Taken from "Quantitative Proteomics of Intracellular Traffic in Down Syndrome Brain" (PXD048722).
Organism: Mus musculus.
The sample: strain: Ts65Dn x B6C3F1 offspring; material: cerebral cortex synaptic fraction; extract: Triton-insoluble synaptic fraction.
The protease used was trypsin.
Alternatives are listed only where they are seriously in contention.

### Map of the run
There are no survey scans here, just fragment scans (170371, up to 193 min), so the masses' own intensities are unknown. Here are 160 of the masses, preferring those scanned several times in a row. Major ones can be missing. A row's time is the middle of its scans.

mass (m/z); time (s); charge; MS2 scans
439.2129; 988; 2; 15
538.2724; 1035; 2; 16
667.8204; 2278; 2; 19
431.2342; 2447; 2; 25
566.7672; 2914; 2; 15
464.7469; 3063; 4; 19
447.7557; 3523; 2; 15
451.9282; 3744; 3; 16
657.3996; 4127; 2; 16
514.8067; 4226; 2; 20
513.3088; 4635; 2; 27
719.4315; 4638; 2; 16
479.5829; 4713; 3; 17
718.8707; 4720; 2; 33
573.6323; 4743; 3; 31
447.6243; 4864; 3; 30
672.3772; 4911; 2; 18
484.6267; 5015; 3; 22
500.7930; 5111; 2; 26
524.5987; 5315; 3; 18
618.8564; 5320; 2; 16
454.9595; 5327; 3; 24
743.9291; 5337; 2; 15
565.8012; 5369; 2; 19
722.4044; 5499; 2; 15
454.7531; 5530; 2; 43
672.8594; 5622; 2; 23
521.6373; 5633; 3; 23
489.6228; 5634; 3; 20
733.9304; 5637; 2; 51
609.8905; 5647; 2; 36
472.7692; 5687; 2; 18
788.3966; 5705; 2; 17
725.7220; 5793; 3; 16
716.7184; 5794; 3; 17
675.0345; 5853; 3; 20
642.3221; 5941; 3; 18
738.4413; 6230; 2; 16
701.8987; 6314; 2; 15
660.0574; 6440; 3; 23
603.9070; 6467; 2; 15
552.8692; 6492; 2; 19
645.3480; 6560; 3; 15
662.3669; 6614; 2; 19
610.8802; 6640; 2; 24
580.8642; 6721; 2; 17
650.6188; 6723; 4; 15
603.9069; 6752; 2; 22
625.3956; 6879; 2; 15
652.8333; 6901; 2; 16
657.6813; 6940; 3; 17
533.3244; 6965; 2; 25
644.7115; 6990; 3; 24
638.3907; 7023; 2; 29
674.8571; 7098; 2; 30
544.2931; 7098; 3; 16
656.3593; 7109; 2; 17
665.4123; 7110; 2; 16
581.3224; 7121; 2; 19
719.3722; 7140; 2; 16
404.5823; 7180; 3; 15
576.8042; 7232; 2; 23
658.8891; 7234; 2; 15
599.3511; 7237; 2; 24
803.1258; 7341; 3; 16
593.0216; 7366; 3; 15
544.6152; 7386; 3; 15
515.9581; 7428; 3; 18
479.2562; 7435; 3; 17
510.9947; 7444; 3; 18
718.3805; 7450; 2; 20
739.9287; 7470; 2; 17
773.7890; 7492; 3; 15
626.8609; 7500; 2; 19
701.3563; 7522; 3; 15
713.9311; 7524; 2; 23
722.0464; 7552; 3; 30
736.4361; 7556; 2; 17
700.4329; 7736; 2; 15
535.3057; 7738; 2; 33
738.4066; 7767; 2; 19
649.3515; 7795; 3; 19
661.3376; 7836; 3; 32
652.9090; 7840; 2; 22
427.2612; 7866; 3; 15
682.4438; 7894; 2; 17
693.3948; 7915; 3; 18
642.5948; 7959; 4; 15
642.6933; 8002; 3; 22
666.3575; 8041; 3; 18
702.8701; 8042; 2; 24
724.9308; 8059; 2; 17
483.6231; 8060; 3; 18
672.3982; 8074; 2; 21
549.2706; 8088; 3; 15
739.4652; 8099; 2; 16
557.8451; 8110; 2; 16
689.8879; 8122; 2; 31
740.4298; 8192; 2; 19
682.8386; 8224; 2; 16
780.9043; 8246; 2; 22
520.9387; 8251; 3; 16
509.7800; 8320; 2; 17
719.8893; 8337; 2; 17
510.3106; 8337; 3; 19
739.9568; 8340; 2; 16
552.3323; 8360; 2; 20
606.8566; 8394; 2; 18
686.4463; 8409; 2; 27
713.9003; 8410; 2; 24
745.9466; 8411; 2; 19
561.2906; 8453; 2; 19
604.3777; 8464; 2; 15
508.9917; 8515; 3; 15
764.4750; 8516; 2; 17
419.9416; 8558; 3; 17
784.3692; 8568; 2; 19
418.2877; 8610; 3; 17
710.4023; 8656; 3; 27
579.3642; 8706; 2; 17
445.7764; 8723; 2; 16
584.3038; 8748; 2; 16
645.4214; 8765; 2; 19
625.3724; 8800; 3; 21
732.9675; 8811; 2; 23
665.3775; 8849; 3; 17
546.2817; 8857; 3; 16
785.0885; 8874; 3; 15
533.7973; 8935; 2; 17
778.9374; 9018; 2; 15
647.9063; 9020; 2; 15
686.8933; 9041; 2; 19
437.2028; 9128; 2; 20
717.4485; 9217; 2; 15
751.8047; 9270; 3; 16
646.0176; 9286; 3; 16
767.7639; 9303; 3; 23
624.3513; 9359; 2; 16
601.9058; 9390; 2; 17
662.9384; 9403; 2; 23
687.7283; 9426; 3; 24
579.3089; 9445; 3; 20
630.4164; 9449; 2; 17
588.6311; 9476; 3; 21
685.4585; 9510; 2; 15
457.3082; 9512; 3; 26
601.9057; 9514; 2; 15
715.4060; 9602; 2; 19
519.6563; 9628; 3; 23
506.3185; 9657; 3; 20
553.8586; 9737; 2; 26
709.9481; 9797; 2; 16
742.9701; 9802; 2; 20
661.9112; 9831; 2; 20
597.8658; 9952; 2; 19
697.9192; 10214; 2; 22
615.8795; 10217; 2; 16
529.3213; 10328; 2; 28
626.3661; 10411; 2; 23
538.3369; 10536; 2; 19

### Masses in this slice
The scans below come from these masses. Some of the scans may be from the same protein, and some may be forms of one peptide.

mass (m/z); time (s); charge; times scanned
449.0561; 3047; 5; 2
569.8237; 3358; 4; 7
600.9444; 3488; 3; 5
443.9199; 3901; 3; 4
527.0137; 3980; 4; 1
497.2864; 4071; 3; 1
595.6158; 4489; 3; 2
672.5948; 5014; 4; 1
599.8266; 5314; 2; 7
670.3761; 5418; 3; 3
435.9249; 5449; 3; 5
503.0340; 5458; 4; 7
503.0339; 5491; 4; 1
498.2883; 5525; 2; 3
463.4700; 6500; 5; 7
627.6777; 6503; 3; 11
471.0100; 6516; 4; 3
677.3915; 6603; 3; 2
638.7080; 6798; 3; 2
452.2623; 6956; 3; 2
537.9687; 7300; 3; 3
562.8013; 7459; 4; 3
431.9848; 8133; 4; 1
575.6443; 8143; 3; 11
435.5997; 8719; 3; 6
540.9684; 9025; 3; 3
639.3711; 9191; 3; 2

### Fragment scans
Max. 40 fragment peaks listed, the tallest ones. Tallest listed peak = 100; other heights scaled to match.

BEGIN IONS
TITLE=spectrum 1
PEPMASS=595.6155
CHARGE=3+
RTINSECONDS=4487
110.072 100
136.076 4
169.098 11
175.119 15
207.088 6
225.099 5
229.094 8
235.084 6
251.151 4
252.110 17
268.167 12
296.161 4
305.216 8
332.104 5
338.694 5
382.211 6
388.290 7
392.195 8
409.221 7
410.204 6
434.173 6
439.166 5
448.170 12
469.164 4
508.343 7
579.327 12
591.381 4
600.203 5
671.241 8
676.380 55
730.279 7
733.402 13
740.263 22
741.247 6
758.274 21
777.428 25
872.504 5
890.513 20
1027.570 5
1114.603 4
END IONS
Peaks accounted for: 110.072 imm(H), 136.076 imm(Y), 169.098 internal-PA, 175.119 y1, 207.088 internal-SH-18, 225.099 internal-SH, 229.094 internal-NN, 235.084 b4(2+), 251.151 internal-HL, 252.110 b2, 268.167 internal-PAV, 332.104 internal-NNC, 338.694 y6(2+), 392.195 y3-17, 409.221 y3, 439.166 b8-18(2+), 448.170 b8(2+), 469.164 b4, 579.327 y5, 600.203 b5, 671.241 b6, 676.380 y6, 730.279 a7, 740.263 b7-18, 741.247 b7-17, 758.274 b7, 777.428 y7, 872.504 y8-18, 890.513 y8, 1027.570 y9, 1114.603 y10
Proposed sequence: HNNCMASHLTPAVYAR (very strong, 99%)

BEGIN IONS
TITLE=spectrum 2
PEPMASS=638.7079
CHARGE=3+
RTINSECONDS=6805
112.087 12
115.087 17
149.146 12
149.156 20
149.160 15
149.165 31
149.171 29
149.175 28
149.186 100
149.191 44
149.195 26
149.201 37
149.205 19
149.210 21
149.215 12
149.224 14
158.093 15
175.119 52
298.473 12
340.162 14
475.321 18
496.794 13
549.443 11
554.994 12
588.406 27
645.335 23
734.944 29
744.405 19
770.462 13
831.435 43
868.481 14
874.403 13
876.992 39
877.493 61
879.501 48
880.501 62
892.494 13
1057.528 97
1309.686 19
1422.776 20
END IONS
Peaks accounted for: 112.087 imm(R-17), 158.093 y1-17, 175.119 y1, 475.321 b2, 588.406 b3, 645.335 y7, 734.944 b12(2+), 744.405 y8, 770.462 b13(2+), 831.435 y9, 1057.528 y11, 1309.686 y13-17, 1422.776 y14-17
Proposed sequence: [TMTpro]-GILLRPESVGAAAAER (very strong, 99%)

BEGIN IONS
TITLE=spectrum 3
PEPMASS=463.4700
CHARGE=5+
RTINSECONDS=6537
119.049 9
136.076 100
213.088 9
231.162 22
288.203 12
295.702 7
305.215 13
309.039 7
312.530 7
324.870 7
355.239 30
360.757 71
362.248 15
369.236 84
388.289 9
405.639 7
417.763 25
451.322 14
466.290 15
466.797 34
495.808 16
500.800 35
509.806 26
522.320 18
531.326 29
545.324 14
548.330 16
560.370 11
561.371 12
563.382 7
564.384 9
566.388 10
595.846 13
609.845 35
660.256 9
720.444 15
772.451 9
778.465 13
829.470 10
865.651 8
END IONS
Peaks accounted for: 136.076 imm(Y), 213.088 internal-PD, 231.162 b1(2+), 295.702 y2-17(2+), 305.215 tag ion, 360.757 y3(2+), 369.236 b3(2+), 417.763 b4(2+), 451.322 y1, 466.290 b5(2+), 466.797 y5(2+), 500.800 b6-18(2+), 509.806 b6(2+), 545.324 b7(2+), 548.330 y6(2+), 609.845 b8(2+), 720.444 b3-17
Proposed sequence: [TMTpro]-RLYPPSAEYPDLRK[TMTpro] (very strong, 99%)

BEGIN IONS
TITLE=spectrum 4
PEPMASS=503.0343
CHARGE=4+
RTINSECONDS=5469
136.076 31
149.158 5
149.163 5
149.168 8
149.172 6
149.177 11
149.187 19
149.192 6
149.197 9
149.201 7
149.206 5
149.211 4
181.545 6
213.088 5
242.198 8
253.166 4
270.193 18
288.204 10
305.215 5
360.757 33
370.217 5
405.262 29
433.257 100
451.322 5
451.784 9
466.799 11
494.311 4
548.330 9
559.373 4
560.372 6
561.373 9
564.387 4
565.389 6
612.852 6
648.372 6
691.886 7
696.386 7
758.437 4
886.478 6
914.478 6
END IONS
Against scan 3, the neutral mass is about 304.21 Da lighter. The peaks in common include that scan's y1, y3(2+), y5(2+) and y6(2+).
Peaks accounted for: 136.076 imm(Y), 213.088 internal-PD, 242.198 a2, 253.166 b2-17, 270.193 b2, 305.215 tag ion, 360.757 y3(2+), 405.262 a3, 433.257 b3, 451.322 y1, 466.799 y5(2+), 548.330 y6(2+), 612.852 y7(2+), 648.372 y8(2+), 691.886 y9(2+), 696.386 b6-18, 886.478 a8, 914.478 b8
Proposed sequence: RLYPPSAEYPDLRK[TMTpro] (very strong, 99%)

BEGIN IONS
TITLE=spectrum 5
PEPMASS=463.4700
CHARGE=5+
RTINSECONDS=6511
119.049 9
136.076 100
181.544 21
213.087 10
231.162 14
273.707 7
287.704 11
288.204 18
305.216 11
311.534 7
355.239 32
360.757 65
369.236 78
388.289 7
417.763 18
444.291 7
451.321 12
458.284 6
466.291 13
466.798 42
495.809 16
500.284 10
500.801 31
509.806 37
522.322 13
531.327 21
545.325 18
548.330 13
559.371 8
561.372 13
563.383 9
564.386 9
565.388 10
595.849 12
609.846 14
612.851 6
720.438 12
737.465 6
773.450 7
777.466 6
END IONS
The same precursor as scan 3 and at about the same time. The peaks in common include that scan's b5(2+), b6(2+), b7(2+), b8(2+), y1, y3(2+), y5(2+) and y6(2+).
Peaks accounted for: 136.076 imm(Y), 213.087 internal-PD, 231.162 b1(2+), 287.704 b2(2+), 305.216 tag ion, 311.534 y5(3+), 360.757 y3(2+), 369.236 b3(2+), 417.763 b4(2+), 451.321 y1, 458.284 y5-17(2+), 466.291 b5(2+), 466.798 y5(2+), 500.801 b6-18(2+), 509.806 b6(2+), 545.325 b7(2+), 548.330 y6(2+), 609.846 b8(2+), 612.851 y7(2+), 720.438 b3-17, 737.465 b3
Proposed sequence: [TMTpro]-RLYPPSAEYPDLRK[TMTpro] (very strong, 99%)

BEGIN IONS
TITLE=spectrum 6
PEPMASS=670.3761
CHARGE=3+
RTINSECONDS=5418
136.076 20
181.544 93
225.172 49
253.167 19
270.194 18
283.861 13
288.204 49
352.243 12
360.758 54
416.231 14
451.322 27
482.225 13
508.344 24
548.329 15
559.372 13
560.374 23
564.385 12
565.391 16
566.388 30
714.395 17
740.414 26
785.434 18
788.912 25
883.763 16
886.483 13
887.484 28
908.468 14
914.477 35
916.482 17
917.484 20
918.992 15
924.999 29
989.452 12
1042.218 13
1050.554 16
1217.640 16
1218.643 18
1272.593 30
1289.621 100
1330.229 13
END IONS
The same neutral mass as scan 4, at another charge. Recurring here: scan 4's b2, b8, y1, y3(2+) and y6(2+).
Peaks accounted for: 136.076 imm(Y), 253.167 b2-17, 270.194 b2, 352.243 y3-17(2+), 360.758 y3(2+), 416.231 b3-17, 451.322 y1, 482.225 internal-PPSAE, 548.329 y6(2+), 714.395 b6, 740.414 y10(2+), 785.434 b7, 886.483 a8, 914.477 b8, 1272.593 b11-17, 1289.621 b11
Proposed sequence: RLYPPSAEYPDLRK[TMTpro] (very strong, 99%)

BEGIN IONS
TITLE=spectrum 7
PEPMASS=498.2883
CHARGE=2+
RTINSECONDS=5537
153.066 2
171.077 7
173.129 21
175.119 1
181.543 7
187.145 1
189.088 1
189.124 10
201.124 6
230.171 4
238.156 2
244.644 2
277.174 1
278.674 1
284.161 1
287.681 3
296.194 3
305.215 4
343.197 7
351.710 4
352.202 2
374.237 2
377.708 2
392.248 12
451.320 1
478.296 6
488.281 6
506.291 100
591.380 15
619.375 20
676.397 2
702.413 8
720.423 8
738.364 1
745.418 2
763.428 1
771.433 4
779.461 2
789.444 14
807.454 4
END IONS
Peaks accounted for: 171.077 internal-TS-18, 173.129 internal-SL-28, 189.088 internal-TS, 189.124 y2, 201.124 internal-SL, 305.215 tag ion, 392.248 b1, 478.296 a2, 488.281 b2-18, 506.291 b2, 591.380 a3, 619.375 b3, 702.413 b4-18, 720.423 b4, 779.461 a5, 789.444 b5-18, 807.454 b5
Proposed sequence: [TMTpro]-SNITSLG (strong, 95%)

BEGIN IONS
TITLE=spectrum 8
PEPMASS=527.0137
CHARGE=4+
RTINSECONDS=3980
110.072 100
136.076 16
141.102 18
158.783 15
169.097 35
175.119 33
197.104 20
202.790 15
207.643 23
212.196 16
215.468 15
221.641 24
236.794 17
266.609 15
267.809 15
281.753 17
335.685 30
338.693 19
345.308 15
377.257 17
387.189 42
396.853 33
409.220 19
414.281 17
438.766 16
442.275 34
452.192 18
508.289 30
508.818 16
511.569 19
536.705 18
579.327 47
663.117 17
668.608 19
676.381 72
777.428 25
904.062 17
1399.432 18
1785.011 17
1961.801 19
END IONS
Compared with scan 1, the neutral mass is about 320.20 Da heavier. Recurring here: scan 1's y1, y3, y5, y6, y6(2+) and y7.
Peaks accounted for: 110.072 imm(H), 136.076 imm(Y), 141.102 internal-PA-28, 169.097 internal-PA, 175.119 y1, 221.641 b1(2+), 335.685 b3(2+), 338.693 y6(2+), 387.189 b4(2+), 409.220 y3, 414.281 a1, 442.275 b1, 452.192 b5-17(2+), 508.289 y4, 579.327 y5, 676.381 y6, 777.428 y7
Proposed sequence: [TMTpro]-HNNCM[Oxidation]ASHLTPAVYAR (very strong, 99%)

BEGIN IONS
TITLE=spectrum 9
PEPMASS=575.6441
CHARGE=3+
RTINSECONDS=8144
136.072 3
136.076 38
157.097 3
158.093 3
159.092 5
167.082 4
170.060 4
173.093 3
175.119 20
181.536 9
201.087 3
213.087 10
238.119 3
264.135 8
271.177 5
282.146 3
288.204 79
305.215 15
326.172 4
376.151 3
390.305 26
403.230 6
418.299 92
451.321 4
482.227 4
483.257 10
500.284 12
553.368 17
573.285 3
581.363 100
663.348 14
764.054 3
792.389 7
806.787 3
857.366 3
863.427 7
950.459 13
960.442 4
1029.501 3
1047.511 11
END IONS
Peaks accounted for: 136.076 imm(Y), 158.093 y1-17, 173.093 internal-AE-28, 175.119 y1, 201.087 internal-AE, 213.087 internal-PD, 264.135 internal-PPS-18, 271.177 y2-17, 282.146 internal-PPS, 288.204 y2, 305.215 tag ion, 326.172 internal-PDL, 376.151 internal-YPD, 390.305 a1, 403.230 y3, 418.299 b1, 482.227 internal-PPSAE, 483.257 y4-17, 500.284 y4, 553.368 a2, 581.363 b2, 663.348 y5, 792.389 y6, 863.427 y7, 950.459 y8, 1029.501 y9-18, 1047.511 y9
Proposed sequence: [TMTpro]-LYPPSAEYPDLR (very strong, 99%)

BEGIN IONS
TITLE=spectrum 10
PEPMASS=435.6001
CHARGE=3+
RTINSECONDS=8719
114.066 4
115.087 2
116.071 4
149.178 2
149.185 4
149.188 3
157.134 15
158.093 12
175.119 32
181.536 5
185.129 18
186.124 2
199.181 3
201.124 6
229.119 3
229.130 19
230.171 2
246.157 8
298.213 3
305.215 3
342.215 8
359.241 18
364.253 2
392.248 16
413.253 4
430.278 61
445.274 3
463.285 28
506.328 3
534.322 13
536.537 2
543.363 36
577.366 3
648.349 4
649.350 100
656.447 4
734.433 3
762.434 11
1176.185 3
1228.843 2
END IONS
Peaks accounted for: 157.134 internal-IA-28, 158.093 y1-17, 175.119 y1, 185.129 internal-IA, 201.124 internal-DI-28, 229.119 internal-DI, 229.130 y2-17, 246.157 y2, 298.213 internal-IIA, 305.215 tag ion, 342.215 y3-17, 359.241 y3, 364.253 a1, 392.248 b1, 413.253 y4-17, 430.278 y4, 445.274 b2-18, 463.285 b2, 506.328 a3, 534.322 b3, 543.363 y5, 649.350 b4, 656.447 y6, 762.434 b5
Proposed sequence: [TMTpro]-SAADIIALAR (very strong, 99%)

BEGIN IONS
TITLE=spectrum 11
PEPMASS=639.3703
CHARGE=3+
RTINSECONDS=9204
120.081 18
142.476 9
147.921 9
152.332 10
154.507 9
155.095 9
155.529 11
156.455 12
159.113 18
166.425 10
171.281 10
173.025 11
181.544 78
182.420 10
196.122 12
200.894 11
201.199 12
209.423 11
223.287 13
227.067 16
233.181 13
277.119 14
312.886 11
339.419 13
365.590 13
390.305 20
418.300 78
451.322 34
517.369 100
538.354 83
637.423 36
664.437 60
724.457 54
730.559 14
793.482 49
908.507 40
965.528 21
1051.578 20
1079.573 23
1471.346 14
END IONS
Peaks accounted for: 120.081 imm(F), 277.119 internal-FE, 390.305 a1, 418.300 b1, 451.322 y1, 517.369 b2, 538.354 y2, 637.423 y3, 664.437 b3, 724.457 y4, 793.482 b4, 908.507 b5, 965.528 b6, 1051.578 a7, 1079.573 b7
Proposed sequence: [TMTpro]-IVFEDGNISVSK[TMTpro] (very strong, 99%)

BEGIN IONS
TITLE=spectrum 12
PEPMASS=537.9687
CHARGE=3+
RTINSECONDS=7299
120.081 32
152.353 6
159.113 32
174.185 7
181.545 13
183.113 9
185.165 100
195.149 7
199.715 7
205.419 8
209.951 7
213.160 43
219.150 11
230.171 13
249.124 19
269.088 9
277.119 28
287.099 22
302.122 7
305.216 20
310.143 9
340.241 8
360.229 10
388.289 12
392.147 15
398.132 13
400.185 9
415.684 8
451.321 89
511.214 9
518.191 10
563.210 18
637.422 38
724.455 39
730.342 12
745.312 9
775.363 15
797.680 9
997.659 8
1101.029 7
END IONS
Against scan 11, the neutral mass is about 304.20 Da lighter. Shared peaks include scan 11's y1, y3 and y4. Shifted by that mass: that scan's b2 to 213.160, b3 to 360.229, b7 to 775.363.
Peaks accounted for: 120.081 imm(F), 185.165 a2, 195.149 b2-18, 213.160 b2, 249.124 internal-FE-28, 277.119 internal-FE, 287.099 internal-DGN, 305.216 tag ion, 360.229 b3, 392.147 internal-FED, 400.185 internal-DGNI, 451.321 y1, 637.422 y3, 724.455 y4, 775.363 b7
Proposed sequence: IVFEDGNISVSK[TMTpro] (very strong, 99%)

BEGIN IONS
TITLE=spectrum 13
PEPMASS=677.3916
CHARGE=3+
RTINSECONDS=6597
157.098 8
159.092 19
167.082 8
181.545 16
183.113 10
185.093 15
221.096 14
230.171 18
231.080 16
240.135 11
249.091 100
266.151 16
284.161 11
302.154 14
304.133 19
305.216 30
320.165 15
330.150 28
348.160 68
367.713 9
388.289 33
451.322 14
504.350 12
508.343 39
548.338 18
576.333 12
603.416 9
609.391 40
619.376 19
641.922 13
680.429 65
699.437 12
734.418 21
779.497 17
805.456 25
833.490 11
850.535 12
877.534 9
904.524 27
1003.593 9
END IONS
Peaks accounted for: 159.092 imm(W), 185.093 b2-64, 221.096 a2, 231.080 b2-18, 249.091 b2, 284.161 b3-64, 305.216 tag ion, 320.165 a3, 330.150 b3-18, 348.160 b3, 451.322 y1, 504.350 internal-K[TMTpro]A, 508.343 y2, 548.338 internal-DK[TMTpro], 603.416 internal-K[TMTpro]AV, 609.391 y3, 619.376 internal-DK[TMTpro]A, 641.922 y7(2+), 680.429 y4, 699.437 y8(2+), 734.418 internal-WDK[TMTpro], 779.497 y5, 805.456 internal-WDK[TMTpro]A, 833.490 internal-VWDK[TMTpro], 850.535 y6
Proposed sequence: M[Oxidation]TVVWDK[TMTpro]AVATGK[TMTpro] (very strong, 99%)

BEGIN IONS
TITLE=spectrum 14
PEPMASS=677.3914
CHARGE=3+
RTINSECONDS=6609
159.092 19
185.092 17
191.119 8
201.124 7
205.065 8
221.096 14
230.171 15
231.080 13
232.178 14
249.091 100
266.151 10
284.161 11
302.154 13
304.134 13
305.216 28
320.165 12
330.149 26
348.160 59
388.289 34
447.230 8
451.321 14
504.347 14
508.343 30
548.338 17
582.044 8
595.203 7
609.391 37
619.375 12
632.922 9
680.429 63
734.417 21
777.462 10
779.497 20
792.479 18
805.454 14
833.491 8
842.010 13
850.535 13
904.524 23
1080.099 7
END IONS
The same precursor as scan 13 and at about the same time. Shared peaks include that scan's b2, b3, y1, y2, y3, y4, y5 and y6.
Peaks accounted for: 159.092 imm(W), 185.092 b2-64, 201.124 internal-TV, 221.096 a2, 231.080 b2-18, 249.091 b2, 284.161 b3-64, 305.216 tag ion, 320.165 a3, 330.149 b3-18, 348.160 b3, 447.230 b4, 451.321 y1, 504.347 internal-K[TMTpro]A, 508.343 y2, 548.338 internal-DK[TMTpro], 609.391 y3, 619.375 internal-DK[TMTpro]A, 632.922 y7-18(2+), 680.429 y4, 734.417 internal-WDK[TMTpro], 779.497 y5, 792.479 y9(2+), 805.454 internal-WDK[TMTpro]A, 833.491 internal-VWDK[TMTpro], 842.010 y10(2+), 850.535 y6
Proposed sequence: M[Oxidation]TVVWDK[TMTpro]AVATGK[TMTpro] (very strong, 99%)

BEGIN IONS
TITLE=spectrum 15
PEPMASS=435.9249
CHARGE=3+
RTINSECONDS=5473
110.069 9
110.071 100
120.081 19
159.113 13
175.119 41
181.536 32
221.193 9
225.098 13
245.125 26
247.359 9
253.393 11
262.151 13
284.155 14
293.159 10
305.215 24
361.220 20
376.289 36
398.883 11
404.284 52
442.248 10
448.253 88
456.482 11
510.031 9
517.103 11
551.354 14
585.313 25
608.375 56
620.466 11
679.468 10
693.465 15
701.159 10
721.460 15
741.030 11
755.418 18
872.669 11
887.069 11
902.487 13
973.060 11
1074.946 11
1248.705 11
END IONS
Peaks accounted for: 110.071 imm(H), 120.081 imm(F), 175.119 y1, 225.098 internal-HS, 245.125 y2-17, 262.151 y2, 284.155 y5-18(2+), 293.159 y5(2+), 305.215 tag ion, 361.220 y3, 376.289 a1, 404.284 b1, 448.253 y4, 551.354 b2, 585.313 y5, 608.375 b3, 693.465 a4, 721.460 b4, 755.418 y7, 902.487 y8
Proposed sequence: [TMTpro]-VFGLHSVSR (very strong, 99%)

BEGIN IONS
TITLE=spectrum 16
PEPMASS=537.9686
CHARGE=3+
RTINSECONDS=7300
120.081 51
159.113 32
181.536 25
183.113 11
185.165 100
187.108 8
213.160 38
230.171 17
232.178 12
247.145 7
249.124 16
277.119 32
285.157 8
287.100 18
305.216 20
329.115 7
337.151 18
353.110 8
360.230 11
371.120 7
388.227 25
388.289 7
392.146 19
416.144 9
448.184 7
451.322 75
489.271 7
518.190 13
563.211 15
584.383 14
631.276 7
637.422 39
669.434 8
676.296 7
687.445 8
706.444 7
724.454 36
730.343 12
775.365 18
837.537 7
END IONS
The same precursor as scan 12 and at about the same time. Shared peaks include scan 12's b2, b3, b7, y1, y3 and y4.
Peaks accounted for: 120.081 imm(F), 159.113 internal-SV-28, 185.165 a2, 187.108 internal-SV, 213.160 b2, 247.145 internal-VF, 249.124 internal-FE-28, 277.119 internal-FE, 285.157 internal-GNI, 287.100 internal-DGN, 305.216 tag ion, 360.230 b3, 392.146 internal-FED, 416.144 internal-EDGN, 451.322 y1, 489.271 b4, 637.422 y3, 706.444 y4-18, 724.454 y4, 775.365 b7, 837.537 y5
Proposed sequence: IVFEDGNISVSK[TMTpro] (very strong, 99%)

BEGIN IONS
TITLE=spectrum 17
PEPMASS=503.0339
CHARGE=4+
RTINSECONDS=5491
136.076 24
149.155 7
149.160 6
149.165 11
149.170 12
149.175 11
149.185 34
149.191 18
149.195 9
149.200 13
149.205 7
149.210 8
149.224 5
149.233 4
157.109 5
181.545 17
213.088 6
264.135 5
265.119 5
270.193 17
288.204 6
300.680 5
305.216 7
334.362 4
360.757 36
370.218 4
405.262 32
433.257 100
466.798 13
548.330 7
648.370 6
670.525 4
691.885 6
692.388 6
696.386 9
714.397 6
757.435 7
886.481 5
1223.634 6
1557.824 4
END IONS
Same neutral mass as scan 6, in a different charge state. The peaks in common include scan 6's b2, b6, y3(2+) and y6(2+).
Peaks accounted for: 136.076 imm(Y), 213.088 internal-PD, 270.193 b2, 305.216 tag ion, 360.757 y3(2+), 405.262 a3, 433.257 b3, 466.798 y5(2+), 548.330 y6(2+), 648.370 y8(2+), 691.885 y9(2+), 692.388 y9(2+)+i, 696.386 b6-18, 714.397 b6
Proposed sequence: RLYPPSAEYPDLRK[TMTpro] (very strong, 99%)

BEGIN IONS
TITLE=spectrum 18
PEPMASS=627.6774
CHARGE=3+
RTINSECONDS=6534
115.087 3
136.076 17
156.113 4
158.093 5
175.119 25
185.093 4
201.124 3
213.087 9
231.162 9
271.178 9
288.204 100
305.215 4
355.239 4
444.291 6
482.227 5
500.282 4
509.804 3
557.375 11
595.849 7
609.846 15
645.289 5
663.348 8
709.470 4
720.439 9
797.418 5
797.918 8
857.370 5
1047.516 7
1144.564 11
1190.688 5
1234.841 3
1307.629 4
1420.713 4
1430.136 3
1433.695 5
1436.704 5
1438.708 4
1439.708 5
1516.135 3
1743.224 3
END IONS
Against scan 9, the neutral mass is about 156.10 Da heavier. Recurring here: scan 9's y1, y2, y4, y5 and y9.
Peaks accounted for: 136.076 imm(Y), 158.093 y1-17, 175.119 y1, 185.093 internal-PS, 213.087 internal-PD, 231.162 b1(2+), 271.178 y2-17, 288.204 y2, 305.215 tag ion, 482.227 internal-PPSAE, 500.282 y4, 509.804 b6(2+), 557.375 b2-17, 609.846 b8(2+), 645.289 internal-PPSAEY, 663.348 y5, 709.470 a3, 720.439 b3-17, 797.418 b11(2+), 797.918 b11(2+)+i, 1047.516 y9, 1144.564 y10, 1307.629 y11, 1420.713 y12
Proposed sequence: [TMTpro]-RLYPPSAEYPDLR (very strong, 99%)

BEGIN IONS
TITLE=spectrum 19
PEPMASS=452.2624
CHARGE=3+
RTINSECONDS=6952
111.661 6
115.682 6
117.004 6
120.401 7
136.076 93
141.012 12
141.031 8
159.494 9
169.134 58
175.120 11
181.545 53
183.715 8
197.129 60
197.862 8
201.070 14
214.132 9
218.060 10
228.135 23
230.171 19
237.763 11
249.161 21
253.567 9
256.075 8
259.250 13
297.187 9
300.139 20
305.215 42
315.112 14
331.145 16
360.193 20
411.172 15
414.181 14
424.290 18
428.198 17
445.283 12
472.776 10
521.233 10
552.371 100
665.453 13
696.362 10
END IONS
Peaks accounted for: 136.076 imm(Y), 228.135 b2, 300.139 internal-CPV, 305.215 tag ion, 315.112 internal-NCP, 331.145 b3, 360.193 internal-PVY, 411.172 b4-17, 414.181 internal-NCPV, 428.198 b4, 552.371 y2, 665.453 y3
Proposed sequence: INCPVYITK[TMTpro] (very strong, 99%)

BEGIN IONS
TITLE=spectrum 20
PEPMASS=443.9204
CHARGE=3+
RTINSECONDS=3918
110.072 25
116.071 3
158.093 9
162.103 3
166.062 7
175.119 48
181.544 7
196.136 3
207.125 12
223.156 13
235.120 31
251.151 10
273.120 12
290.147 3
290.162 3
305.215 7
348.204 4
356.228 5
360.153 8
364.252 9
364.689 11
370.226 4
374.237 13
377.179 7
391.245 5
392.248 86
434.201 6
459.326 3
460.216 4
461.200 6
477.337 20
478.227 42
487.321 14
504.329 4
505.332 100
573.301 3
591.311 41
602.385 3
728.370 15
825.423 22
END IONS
Peaks accounted for: 110.072 imm(H), 158.093 y1-17, 175.119 y1, 207.125 internal-PH-28, 223.156 internal-HI-28, 235.120 internal-PH, 251.151 internal-HI, 273.120 y2-17, 290.147 y2, 305.215 tag ion, 348.204 internal-IPH, 360.153 y3-17, 364.252 a1, 364.689 y6(2+), 370.226 b4(2+), 377.179 y3, 392.248 b1, 460.216 y4-18, 461.200 y4-17, 477.337 a2, 478.227 y4, 487.321 b2-18, 505.332 b2, 573.301 y5-18, 591.311 y5, 602.385 b3, 728.370 y6, 825.423 y7
Proposed sequence: [TMTpro]-SIPHITSDR (very strong, 99%)

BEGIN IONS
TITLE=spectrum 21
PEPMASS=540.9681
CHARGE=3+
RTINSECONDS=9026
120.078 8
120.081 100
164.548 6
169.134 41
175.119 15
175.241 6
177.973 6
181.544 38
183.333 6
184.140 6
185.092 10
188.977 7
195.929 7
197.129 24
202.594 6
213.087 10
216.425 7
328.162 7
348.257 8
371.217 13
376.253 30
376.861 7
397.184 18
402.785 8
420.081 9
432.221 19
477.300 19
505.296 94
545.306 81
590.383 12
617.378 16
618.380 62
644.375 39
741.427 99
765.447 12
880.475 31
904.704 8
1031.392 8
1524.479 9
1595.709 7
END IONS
Peaks accounted for: 120.081 imm(F), 169.134 internal-PV-28, 175.119 y1, 185.092 internal-DP-28, 197.129 internal-PV, 213.087 internal-DP, 348.257 a1, 371.217 y6(2+), 376.253 b1, 432.221 y3, 477.300 a2, 505.296 b2, 545.306 y4, 590.383 a3, 618.380 b3, 644.375 y5, 741.427 y6, 765.447 b4, 880.475 b5
Proposed sequence: [TMTpro]-AELFDPVIQER (very strong, 99%)

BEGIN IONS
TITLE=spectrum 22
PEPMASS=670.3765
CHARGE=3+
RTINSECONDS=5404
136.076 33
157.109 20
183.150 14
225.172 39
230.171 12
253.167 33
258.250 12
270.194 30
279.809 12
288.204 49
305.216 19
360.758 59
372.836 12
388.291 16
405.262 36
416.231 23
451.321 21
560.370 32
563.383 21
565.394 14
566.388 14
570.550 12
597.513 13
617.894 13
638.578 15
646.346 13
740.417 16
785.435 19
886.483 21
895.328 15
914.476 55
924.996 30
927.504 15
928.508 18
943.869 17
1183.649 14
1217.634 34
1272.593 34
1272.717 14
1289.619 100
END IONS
The same neutral mass as scan 4, at another charge. Shared peaks include that scan's b2, b8, y1 and y3(2+).
Peaks accounted for: 136.076 imm(Y), 253.167 b2-17, 270.194 b2, 305.216 tag ion, 360.758 y3(2+), 405.262 a3, 416.231 b3-17, 451.321 y1, 740.417 y10(2+), 785.435 b7, 886.483 a8, 914.476 b8, 1272.593 b11-17, 1289.619 b11
Proposed sequence: RLYPPSAEYPDLRK[TMTpro] (moderate, 80%)

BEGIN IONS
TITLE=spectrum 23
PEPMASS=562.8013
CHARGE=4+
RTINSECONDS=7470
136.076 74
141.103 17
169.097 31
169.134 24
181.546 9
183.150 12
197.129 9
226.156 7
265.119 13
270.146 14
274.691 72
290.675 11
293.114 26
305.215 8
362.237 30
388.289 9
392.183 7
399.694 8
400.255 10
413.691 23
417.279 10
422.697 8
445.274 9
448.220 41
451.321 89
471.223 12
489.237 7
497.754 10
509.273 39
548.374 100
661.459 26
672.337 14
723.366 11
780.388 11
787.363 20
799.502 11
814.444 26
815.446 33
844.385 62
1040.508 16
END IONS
Peaks accounted for: 136.076 imm(Y), 141.103 internal-PA-28, 169.097 internal-PA, 169.134 internal-PV-28, 197.129 internal-PV, 265.119 internal-YE-28, 270.146 internal-PAT, 274.691 y2(2+), 293.114 internal-YE, 305.215 tag ion, 362.237 b1, 392.183 internal-VYE, 400.255 y5-18(2+), 445.274 b2-64, 451.321 y1, 489.237 internal-PVYE, 509.273 b2, 548.374 y2, 672.337 b3, 723.366 b4-64, 780.388 b5-64, 787.363 b4, 799.502 y5-18, 844.385 b5, 1040.508 b7
Proposed sequence: [TMTpro]-GM[Oxidation]YDGPVYEVPATPK[TMTpro] (very strong, 99%)

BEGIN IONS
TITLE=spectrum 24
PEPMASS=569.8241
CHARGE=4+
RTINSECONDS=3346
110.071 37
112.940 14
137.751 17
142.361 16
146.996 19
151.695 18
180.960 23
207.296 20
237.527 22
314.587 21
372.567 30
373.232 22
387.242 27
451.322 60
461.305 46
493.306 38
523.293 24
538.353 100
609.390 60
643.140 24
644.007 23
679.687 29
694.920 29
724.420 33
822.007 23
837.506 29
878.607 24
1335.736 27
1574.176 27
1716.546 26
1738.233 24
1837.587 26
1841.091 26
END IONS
Peaks accounted for: 110.071 imm(H), 451.322 y1, 493.306 b3(2+), 538.353 y2, 609.390 y3, 724.420 y4, 837.506 y5
Proposed sequence: [TMTpro]-TM[Oxidation]K[TMTpro]HTTDLDASK[TMTpro] (strong, 95%)

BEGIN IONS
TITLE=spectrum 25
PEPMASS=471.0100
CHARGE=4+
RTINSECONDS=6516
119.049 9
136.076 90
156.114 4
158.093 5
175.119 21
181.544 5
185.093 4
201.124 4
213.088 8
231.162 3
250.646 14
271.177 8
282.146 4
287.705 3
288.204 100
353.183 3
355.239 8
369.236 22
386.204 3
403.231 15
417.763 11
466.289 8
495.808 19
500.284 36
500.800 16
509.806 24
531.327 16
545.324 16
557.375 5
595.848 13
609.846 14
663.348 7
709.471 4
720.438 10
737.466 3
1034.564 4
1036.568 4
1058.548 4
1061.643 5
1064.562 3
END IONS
Same neutral mass as scan 18, at another charge and at about the same time. Recurring here: scan 18's b1(2+), b6(2+), b8(2+), y1, y2, y4 and y5.
Peaks accounted for: 136.076 imm(Y), 158.093 y1-17, 175.119 y1, 185.093 internal-PS, 213.088 internal-PD, 231.162 b1(2+), 250.646 y4(2+), 271.177 y2-17, 282.146 internal-PPS, 287.705 b2(2+), 288.204 y2, 353.183 internal-PPSA, 369.236 b3(2+), 386.204 y3-17, 403.231 y3, 417.763 b4(2+), 466.289 b5(2+), 500.284 y4, 500.800 b6-18(2+), 509.806 b6(2+), 545.324 b7(2+), 557.375 b2-17, 609.846 b8(2+), 663.348 y5, 709.471 a3, 720.438 b3-17, 737.466 b3
Proposed sequence: [TMTpro]-RLYPPSAEYPDLR (very strong, 99%)

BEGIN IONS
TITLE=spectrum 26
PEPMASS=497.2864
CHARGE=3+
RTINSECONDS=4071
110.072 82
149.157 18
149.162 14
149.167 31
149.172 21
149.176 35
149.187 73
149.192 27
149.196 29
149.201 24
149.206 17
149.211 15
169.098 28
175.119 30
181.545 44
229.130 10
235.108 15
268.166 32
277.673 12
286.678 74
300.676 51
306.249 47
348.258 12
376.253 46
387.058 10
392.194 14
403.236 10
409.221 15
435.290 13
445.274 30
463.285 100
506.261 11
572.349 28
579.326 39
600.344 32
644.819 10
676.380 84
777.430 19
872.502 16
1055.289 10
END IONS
Against scan 1, this peptide measures about 294.99 Da lighter. Recurring here: scan 1's y1, y3, y5, y6 and y7. Moved by the same mass, divided by the ion's charge: scan 1's b6 to 376.253 (b1 here), b7 to 463.285 (b2 here), b8(2+) to 300.676 (b3(2+) here).
Peaks accounted for: 110.072 imm(H), 169.098 internal-PA, 175.119 y1, 229.130 y2-17, 235.108 internal-YA, 268.166 internal-PAV, 300.676 b3(2+), 348.258 a1, 376.253 b1, 392.194 y3-17, 409.221 y3, 435.290 a2, 445.274 b2-18, 463.285 b2, 572.349 a3, 579.326 y5, 600.344 b3, 676.380 y6, 777.430 y7, 872.502 y8-18
Proposed sequence: [TMTpro]-ASHLTPAVYAR (very strong, 99%)

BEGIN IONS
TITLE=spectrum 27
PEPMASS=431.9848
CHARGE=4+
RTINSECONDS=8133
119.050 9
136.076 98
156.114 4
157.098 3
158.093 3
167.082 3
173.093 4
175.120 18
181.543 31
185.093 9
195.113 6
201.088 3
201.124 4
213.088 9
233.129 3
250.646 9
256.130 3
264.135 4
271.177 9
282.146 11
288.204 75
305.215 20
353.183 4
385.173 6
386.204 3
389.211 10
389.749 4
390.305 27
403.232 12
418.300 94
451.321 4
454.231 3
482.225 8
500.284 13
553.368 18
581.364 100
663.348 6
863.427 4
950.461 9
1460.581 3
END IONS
Same neutral mass as scan 9, at another charge and at about the same time. Shared peaks include scan 9's b2, y1, y2, y3, y4, y5, y7 and y8.
Peaks accounted for: 136.076 imm(Y), 157.098 internal-PS-28, 158.093 y1-17, 167.082 internal-PS-18, 173.093 internal-AE-28, 175.120 y1, 185.093 internal-PS, 195.113 internal-PP, 201.088 internal-AE, 213.088 internal-PD, 250.646 y4(2+), 256.130 internal-PSA, 264.135 internal-PPS-18, 271.177 y2-17, 282.146 internal-PPS, 288.204 y2, 305.215 tag ion, 353.183 internal-PPSA, 385.173 internal-PSAE, 386.204 y3-17, 390.305 a1, 403.232 y3, 418.300 b1, 482.225 internal-PPSAE, 500.284 y4, 553.368 a2, 581.364 b2, 663.348 y5, 863.427 y7, 950.461 y8
Proposed sequence: [TMTpro]-LYPPSAEYPDLR (very strong, 99%)

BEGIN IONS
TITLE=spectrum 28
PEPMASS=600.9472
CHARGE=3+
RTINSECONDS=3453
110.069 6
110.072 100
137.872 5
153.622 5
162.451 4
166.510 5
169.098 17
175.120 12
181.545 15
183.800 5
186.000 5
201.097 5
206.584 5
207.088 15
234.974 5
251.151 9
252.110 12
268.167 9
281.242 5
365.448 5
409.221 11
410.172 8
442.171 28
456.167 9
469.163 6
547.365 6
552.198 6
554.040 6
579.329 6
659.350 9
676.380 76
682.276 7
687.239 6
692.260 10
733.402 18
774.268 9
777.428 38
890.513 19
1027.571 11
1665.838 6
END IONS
Compared with scan 8, the neutral mass is about 304.21 Da lighter. The peaks in common include scan 8's y1, y3, y5, y6 and y7.
Peaks accounted for: 110.072 imm(H), 169.098 internal-PA, 175.120 y1, 251.151 internal-HL, 252.110 b2, 268.167 internal-PAV, 409.221 y3, 456.167 b8(2+), 469.163 b4, 552.198 b5-64, 579.329 y5, 659.350 y6-17, 676.380 y6, 687.239 b6, 774.268 b7, 777.428 y7, 890.513 y8, 1027.571 y9
Proposed sequence: HNNCM[Oxidation]ASHLTPAVYAR (very strong, 99%)

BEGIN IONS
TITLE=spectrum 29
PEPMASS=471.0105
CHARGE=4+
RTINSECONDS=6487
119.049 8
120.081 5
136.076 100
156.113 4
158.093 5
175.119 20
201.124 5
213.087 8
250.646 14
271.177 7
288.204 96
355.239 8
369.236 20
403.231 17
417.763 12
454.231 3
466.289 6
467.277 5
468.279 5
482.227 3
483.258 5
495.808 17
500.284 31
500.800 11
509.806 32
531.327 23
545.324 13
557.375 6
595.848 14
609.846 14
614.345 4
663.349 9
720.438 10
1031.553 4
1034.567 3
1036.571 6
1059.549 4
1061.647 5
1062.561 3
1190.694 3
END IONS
Same precursor as scan 25 and at about the same time. The peaks in common include that scan's b7(2+), b8(2+), y1, y2, y3, y4, y4(2+) and y5.
Peaks accounted for: 136.076 imm(Y), 158.093 y1-17, 175.119 y1, 213.087 internal-PD, 250.646 y4(2+), 271.177 y2-17, 288.204 y2, 369.236 b3(2+), 403.231 y3, 417.763 b4(2+), 466.289 b5(2+), 482.227 internal-PPSAE, 483.258 y4-17, 500.284 y4, 500.800 b6-18(2+), 509.806 b6(2+), 545.324 b7(2+), 557.375 b2-17, 609.846 b8(2+), 663.349 y5, 720.438 b3-17
Proposed sequence: [TMTpro]-RLYPPSAEYPDLR (very strong, 99%)

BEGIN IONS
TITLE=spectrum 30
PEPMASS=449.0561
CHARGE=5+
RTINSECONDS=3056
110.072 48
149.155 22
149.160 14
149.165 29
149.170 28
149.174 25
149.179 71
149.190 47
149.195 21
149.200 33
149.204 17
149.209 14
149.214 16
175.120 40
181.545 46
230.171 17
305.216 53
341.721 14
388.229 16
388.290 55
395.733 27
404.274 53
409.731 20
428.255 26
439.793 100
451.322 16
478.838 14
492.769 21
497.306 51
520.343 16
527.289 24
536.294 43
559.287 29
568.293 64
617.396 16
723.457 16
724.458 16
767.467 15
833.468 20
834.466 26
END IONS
Peaks accounted for: 110.072 imm(H), 175.120 y1, 305.216 tag ion, 404.274 y4(2+), 409.731 b4(2+), 439.793 y5(2+), 497.306 y6(2+), 559.287 b7-18(2+), 568.293 b7(2+), 617.396 b3-64
Proposed sequence: TM[Oxidation]K[TMTpro]HTTDLDASK[TMTpro]IR (strong, 90%)

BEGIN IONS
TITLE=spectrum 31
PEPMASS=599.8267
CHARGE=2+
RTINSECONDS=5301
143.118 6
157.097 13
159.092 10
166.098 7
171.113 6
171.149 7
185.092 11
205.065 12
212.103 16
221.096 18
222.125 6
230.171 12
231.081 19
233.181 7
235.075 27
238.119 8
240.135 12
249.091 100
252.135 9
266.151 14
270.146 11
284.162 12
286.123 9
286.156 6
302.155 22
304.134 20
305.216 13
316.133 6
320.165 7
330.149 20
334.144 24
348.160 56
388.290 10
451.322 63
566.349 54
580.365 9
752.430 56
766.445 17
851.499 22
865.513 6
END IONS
Against scan 14, this peptide measures about 831.51 Da lighter. Recurring here: that scan's b2, b3 and y1.
Peaks accounted for: 159.092 imm(W), 185.092 b2-64, 221.096 a2, 231.081 b2-18, 249.091 b2, 284.162 b3-64, 286.156 internal-VW, 305.216 tag ion, 320.165 a3, 330.149 b3-18, 348.160 b3, 451.322 y1, 566.349 y2, 752.430 y3, 851.499 y4
Proposed sequence: M[Oxidation]TVVWDK[TMTpro] (very strong, 99%)

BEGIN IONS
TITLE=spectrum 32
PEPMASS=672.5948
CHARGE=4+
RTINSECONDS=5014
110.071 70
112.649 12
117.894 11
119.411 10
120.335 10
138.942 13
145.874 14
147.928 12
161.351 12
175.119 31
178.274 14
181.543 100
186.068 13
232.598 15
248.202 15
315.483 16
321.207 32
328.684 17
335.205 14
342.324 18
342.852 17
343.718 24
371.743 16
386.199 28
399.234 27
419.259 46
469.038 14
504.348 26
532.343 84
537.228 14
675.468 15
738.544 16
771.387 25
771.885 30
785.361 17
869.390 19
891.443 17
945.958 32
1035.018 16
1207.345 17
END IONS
Peaks accounted for: 110.071 imm(H), 175.119 y1, 328.684 y5(2+), 335.205 b3(2+), 386.199 y6(2+), 399.234 b4(2+), 419.259 b1, 504.348 a2, 532.343 b2, 771.387 y6, 771.885 y14(2+), 869.390 y7-17, 945.958 y17(2+)
Proposed sequence: [TMTpro]-NLHQSNFSLSGAQIDDNNPRR (strong, 90%)

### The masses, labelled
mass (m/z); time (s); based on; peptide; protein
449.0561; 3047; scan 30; TM[Oxidation]K[TMTpro]HTTDLDASK[TMTpro]IR; Ckmt1
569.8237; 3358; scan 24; [TMTpro]-TM[Oxidation]K[TMTpro]HTTDLDASK[TMTpro]; Ckmt1
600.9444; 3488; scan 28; HNNCM[Oxidation]ASHLTPAVYAR; Ckmt1
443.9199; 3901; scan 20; [TMTpro]-SIPHITSDR; Crmp1
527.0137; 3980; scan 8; [TMTpro]-HNNCM[Oxidation]ASHLTPAVYAR; Ckmt1
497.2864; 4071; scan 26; [TMTpro]-ASHLTPAVYAR; Ckmt1
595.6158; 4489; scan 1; HNNCMASHLTPAVYAR; Ckmt1
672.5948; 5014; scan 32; [TMTpro]-NLHQSNFSLSGAQIDDNNPRR; Crmp1
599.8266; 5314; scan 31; M[Oxidation]TVVWDK[TMTpro]; Crmp1
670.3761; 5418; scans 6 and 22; RLYPPSAEYPDLRK[TMTpro]; Ckmt1
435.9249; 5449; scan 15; [TMTpro]-VFGLHSVSR; Crmp1
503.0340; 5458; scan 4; RLYPPSAEYPDLRK[TMTpro]; Ckmt1
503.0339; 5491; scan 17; RLYPPSAEYPDLRK[TMTpro]; Ckmt1
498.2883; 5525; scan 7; [TMTpro]-SNITSLG; Crmp1
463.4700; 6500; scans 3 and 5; [TMTpro]-RLYPPSAEYPDLRK[TMTpro]; Ckmt1
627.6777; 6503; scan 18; [TMTpro]-RLYPPSAEYPDLR; Ckmt1
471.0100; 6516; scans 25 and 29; [TMTpro]-RLYPPSAEYPDLR; Ckmt1
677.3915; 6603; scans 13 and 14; M[Oxidation]TVVWDK[TMTpro]AVATGK[TMTpro]; Crmp1
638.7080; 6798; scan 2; [TMTpro]-GILLRPESVGAAAAER; Ckmt1
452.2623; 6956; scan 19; INCPVYITK[TMTpro]; Crmp1
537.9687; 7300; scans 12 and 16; IVFEDGNISVSK[TMTpro]; Crmp1
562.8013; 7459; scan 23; [TMTpro]-GM[Oxidation]YDGPVYEVPATPK[TMTpro]; Crmp1
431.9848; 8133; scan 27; [TMTpro]-LYPPSAEYPDLR; Ckmt1
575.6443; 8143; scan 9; [TMTpro]-LYPPSAEYPDLR; Ckmt1
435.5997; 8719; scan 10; [TMTpro]-SAADIIALAR; Crmp1
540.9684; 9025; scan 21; [TMTpro]-AELFDPVIQER; Ckmt1
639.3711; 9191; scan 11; [TMTpro]-IVFEDGNISVSK[TMTpro]; Crmp1

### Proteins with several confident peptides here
- Scans 1, 2, 3, 4, 5, 6, 8, 9, 17, 18, 21, 24, 25, 26, 27, 28, 29 and 30: 9 peptides of Creatine kinase U-type, mitochondrial (Ckmt1, P30275). These scans cover residues 29-44, 46-75, 120-130 and 138-151 of its 418 residues. Scan 22 may belong here too.
- Scans 7, 10, 11, 12, 13, 14, 15, 16, 19, 20, 23, 31 and 32: 10 peptides of Dihydropyrimidinase-related protein 1 (Crmp1, P97427). These scans cover residues 8-16, 246-254, 259-268, 362-374, 452-463, 488-511, 533-553 and 566-572 of its 572 residues.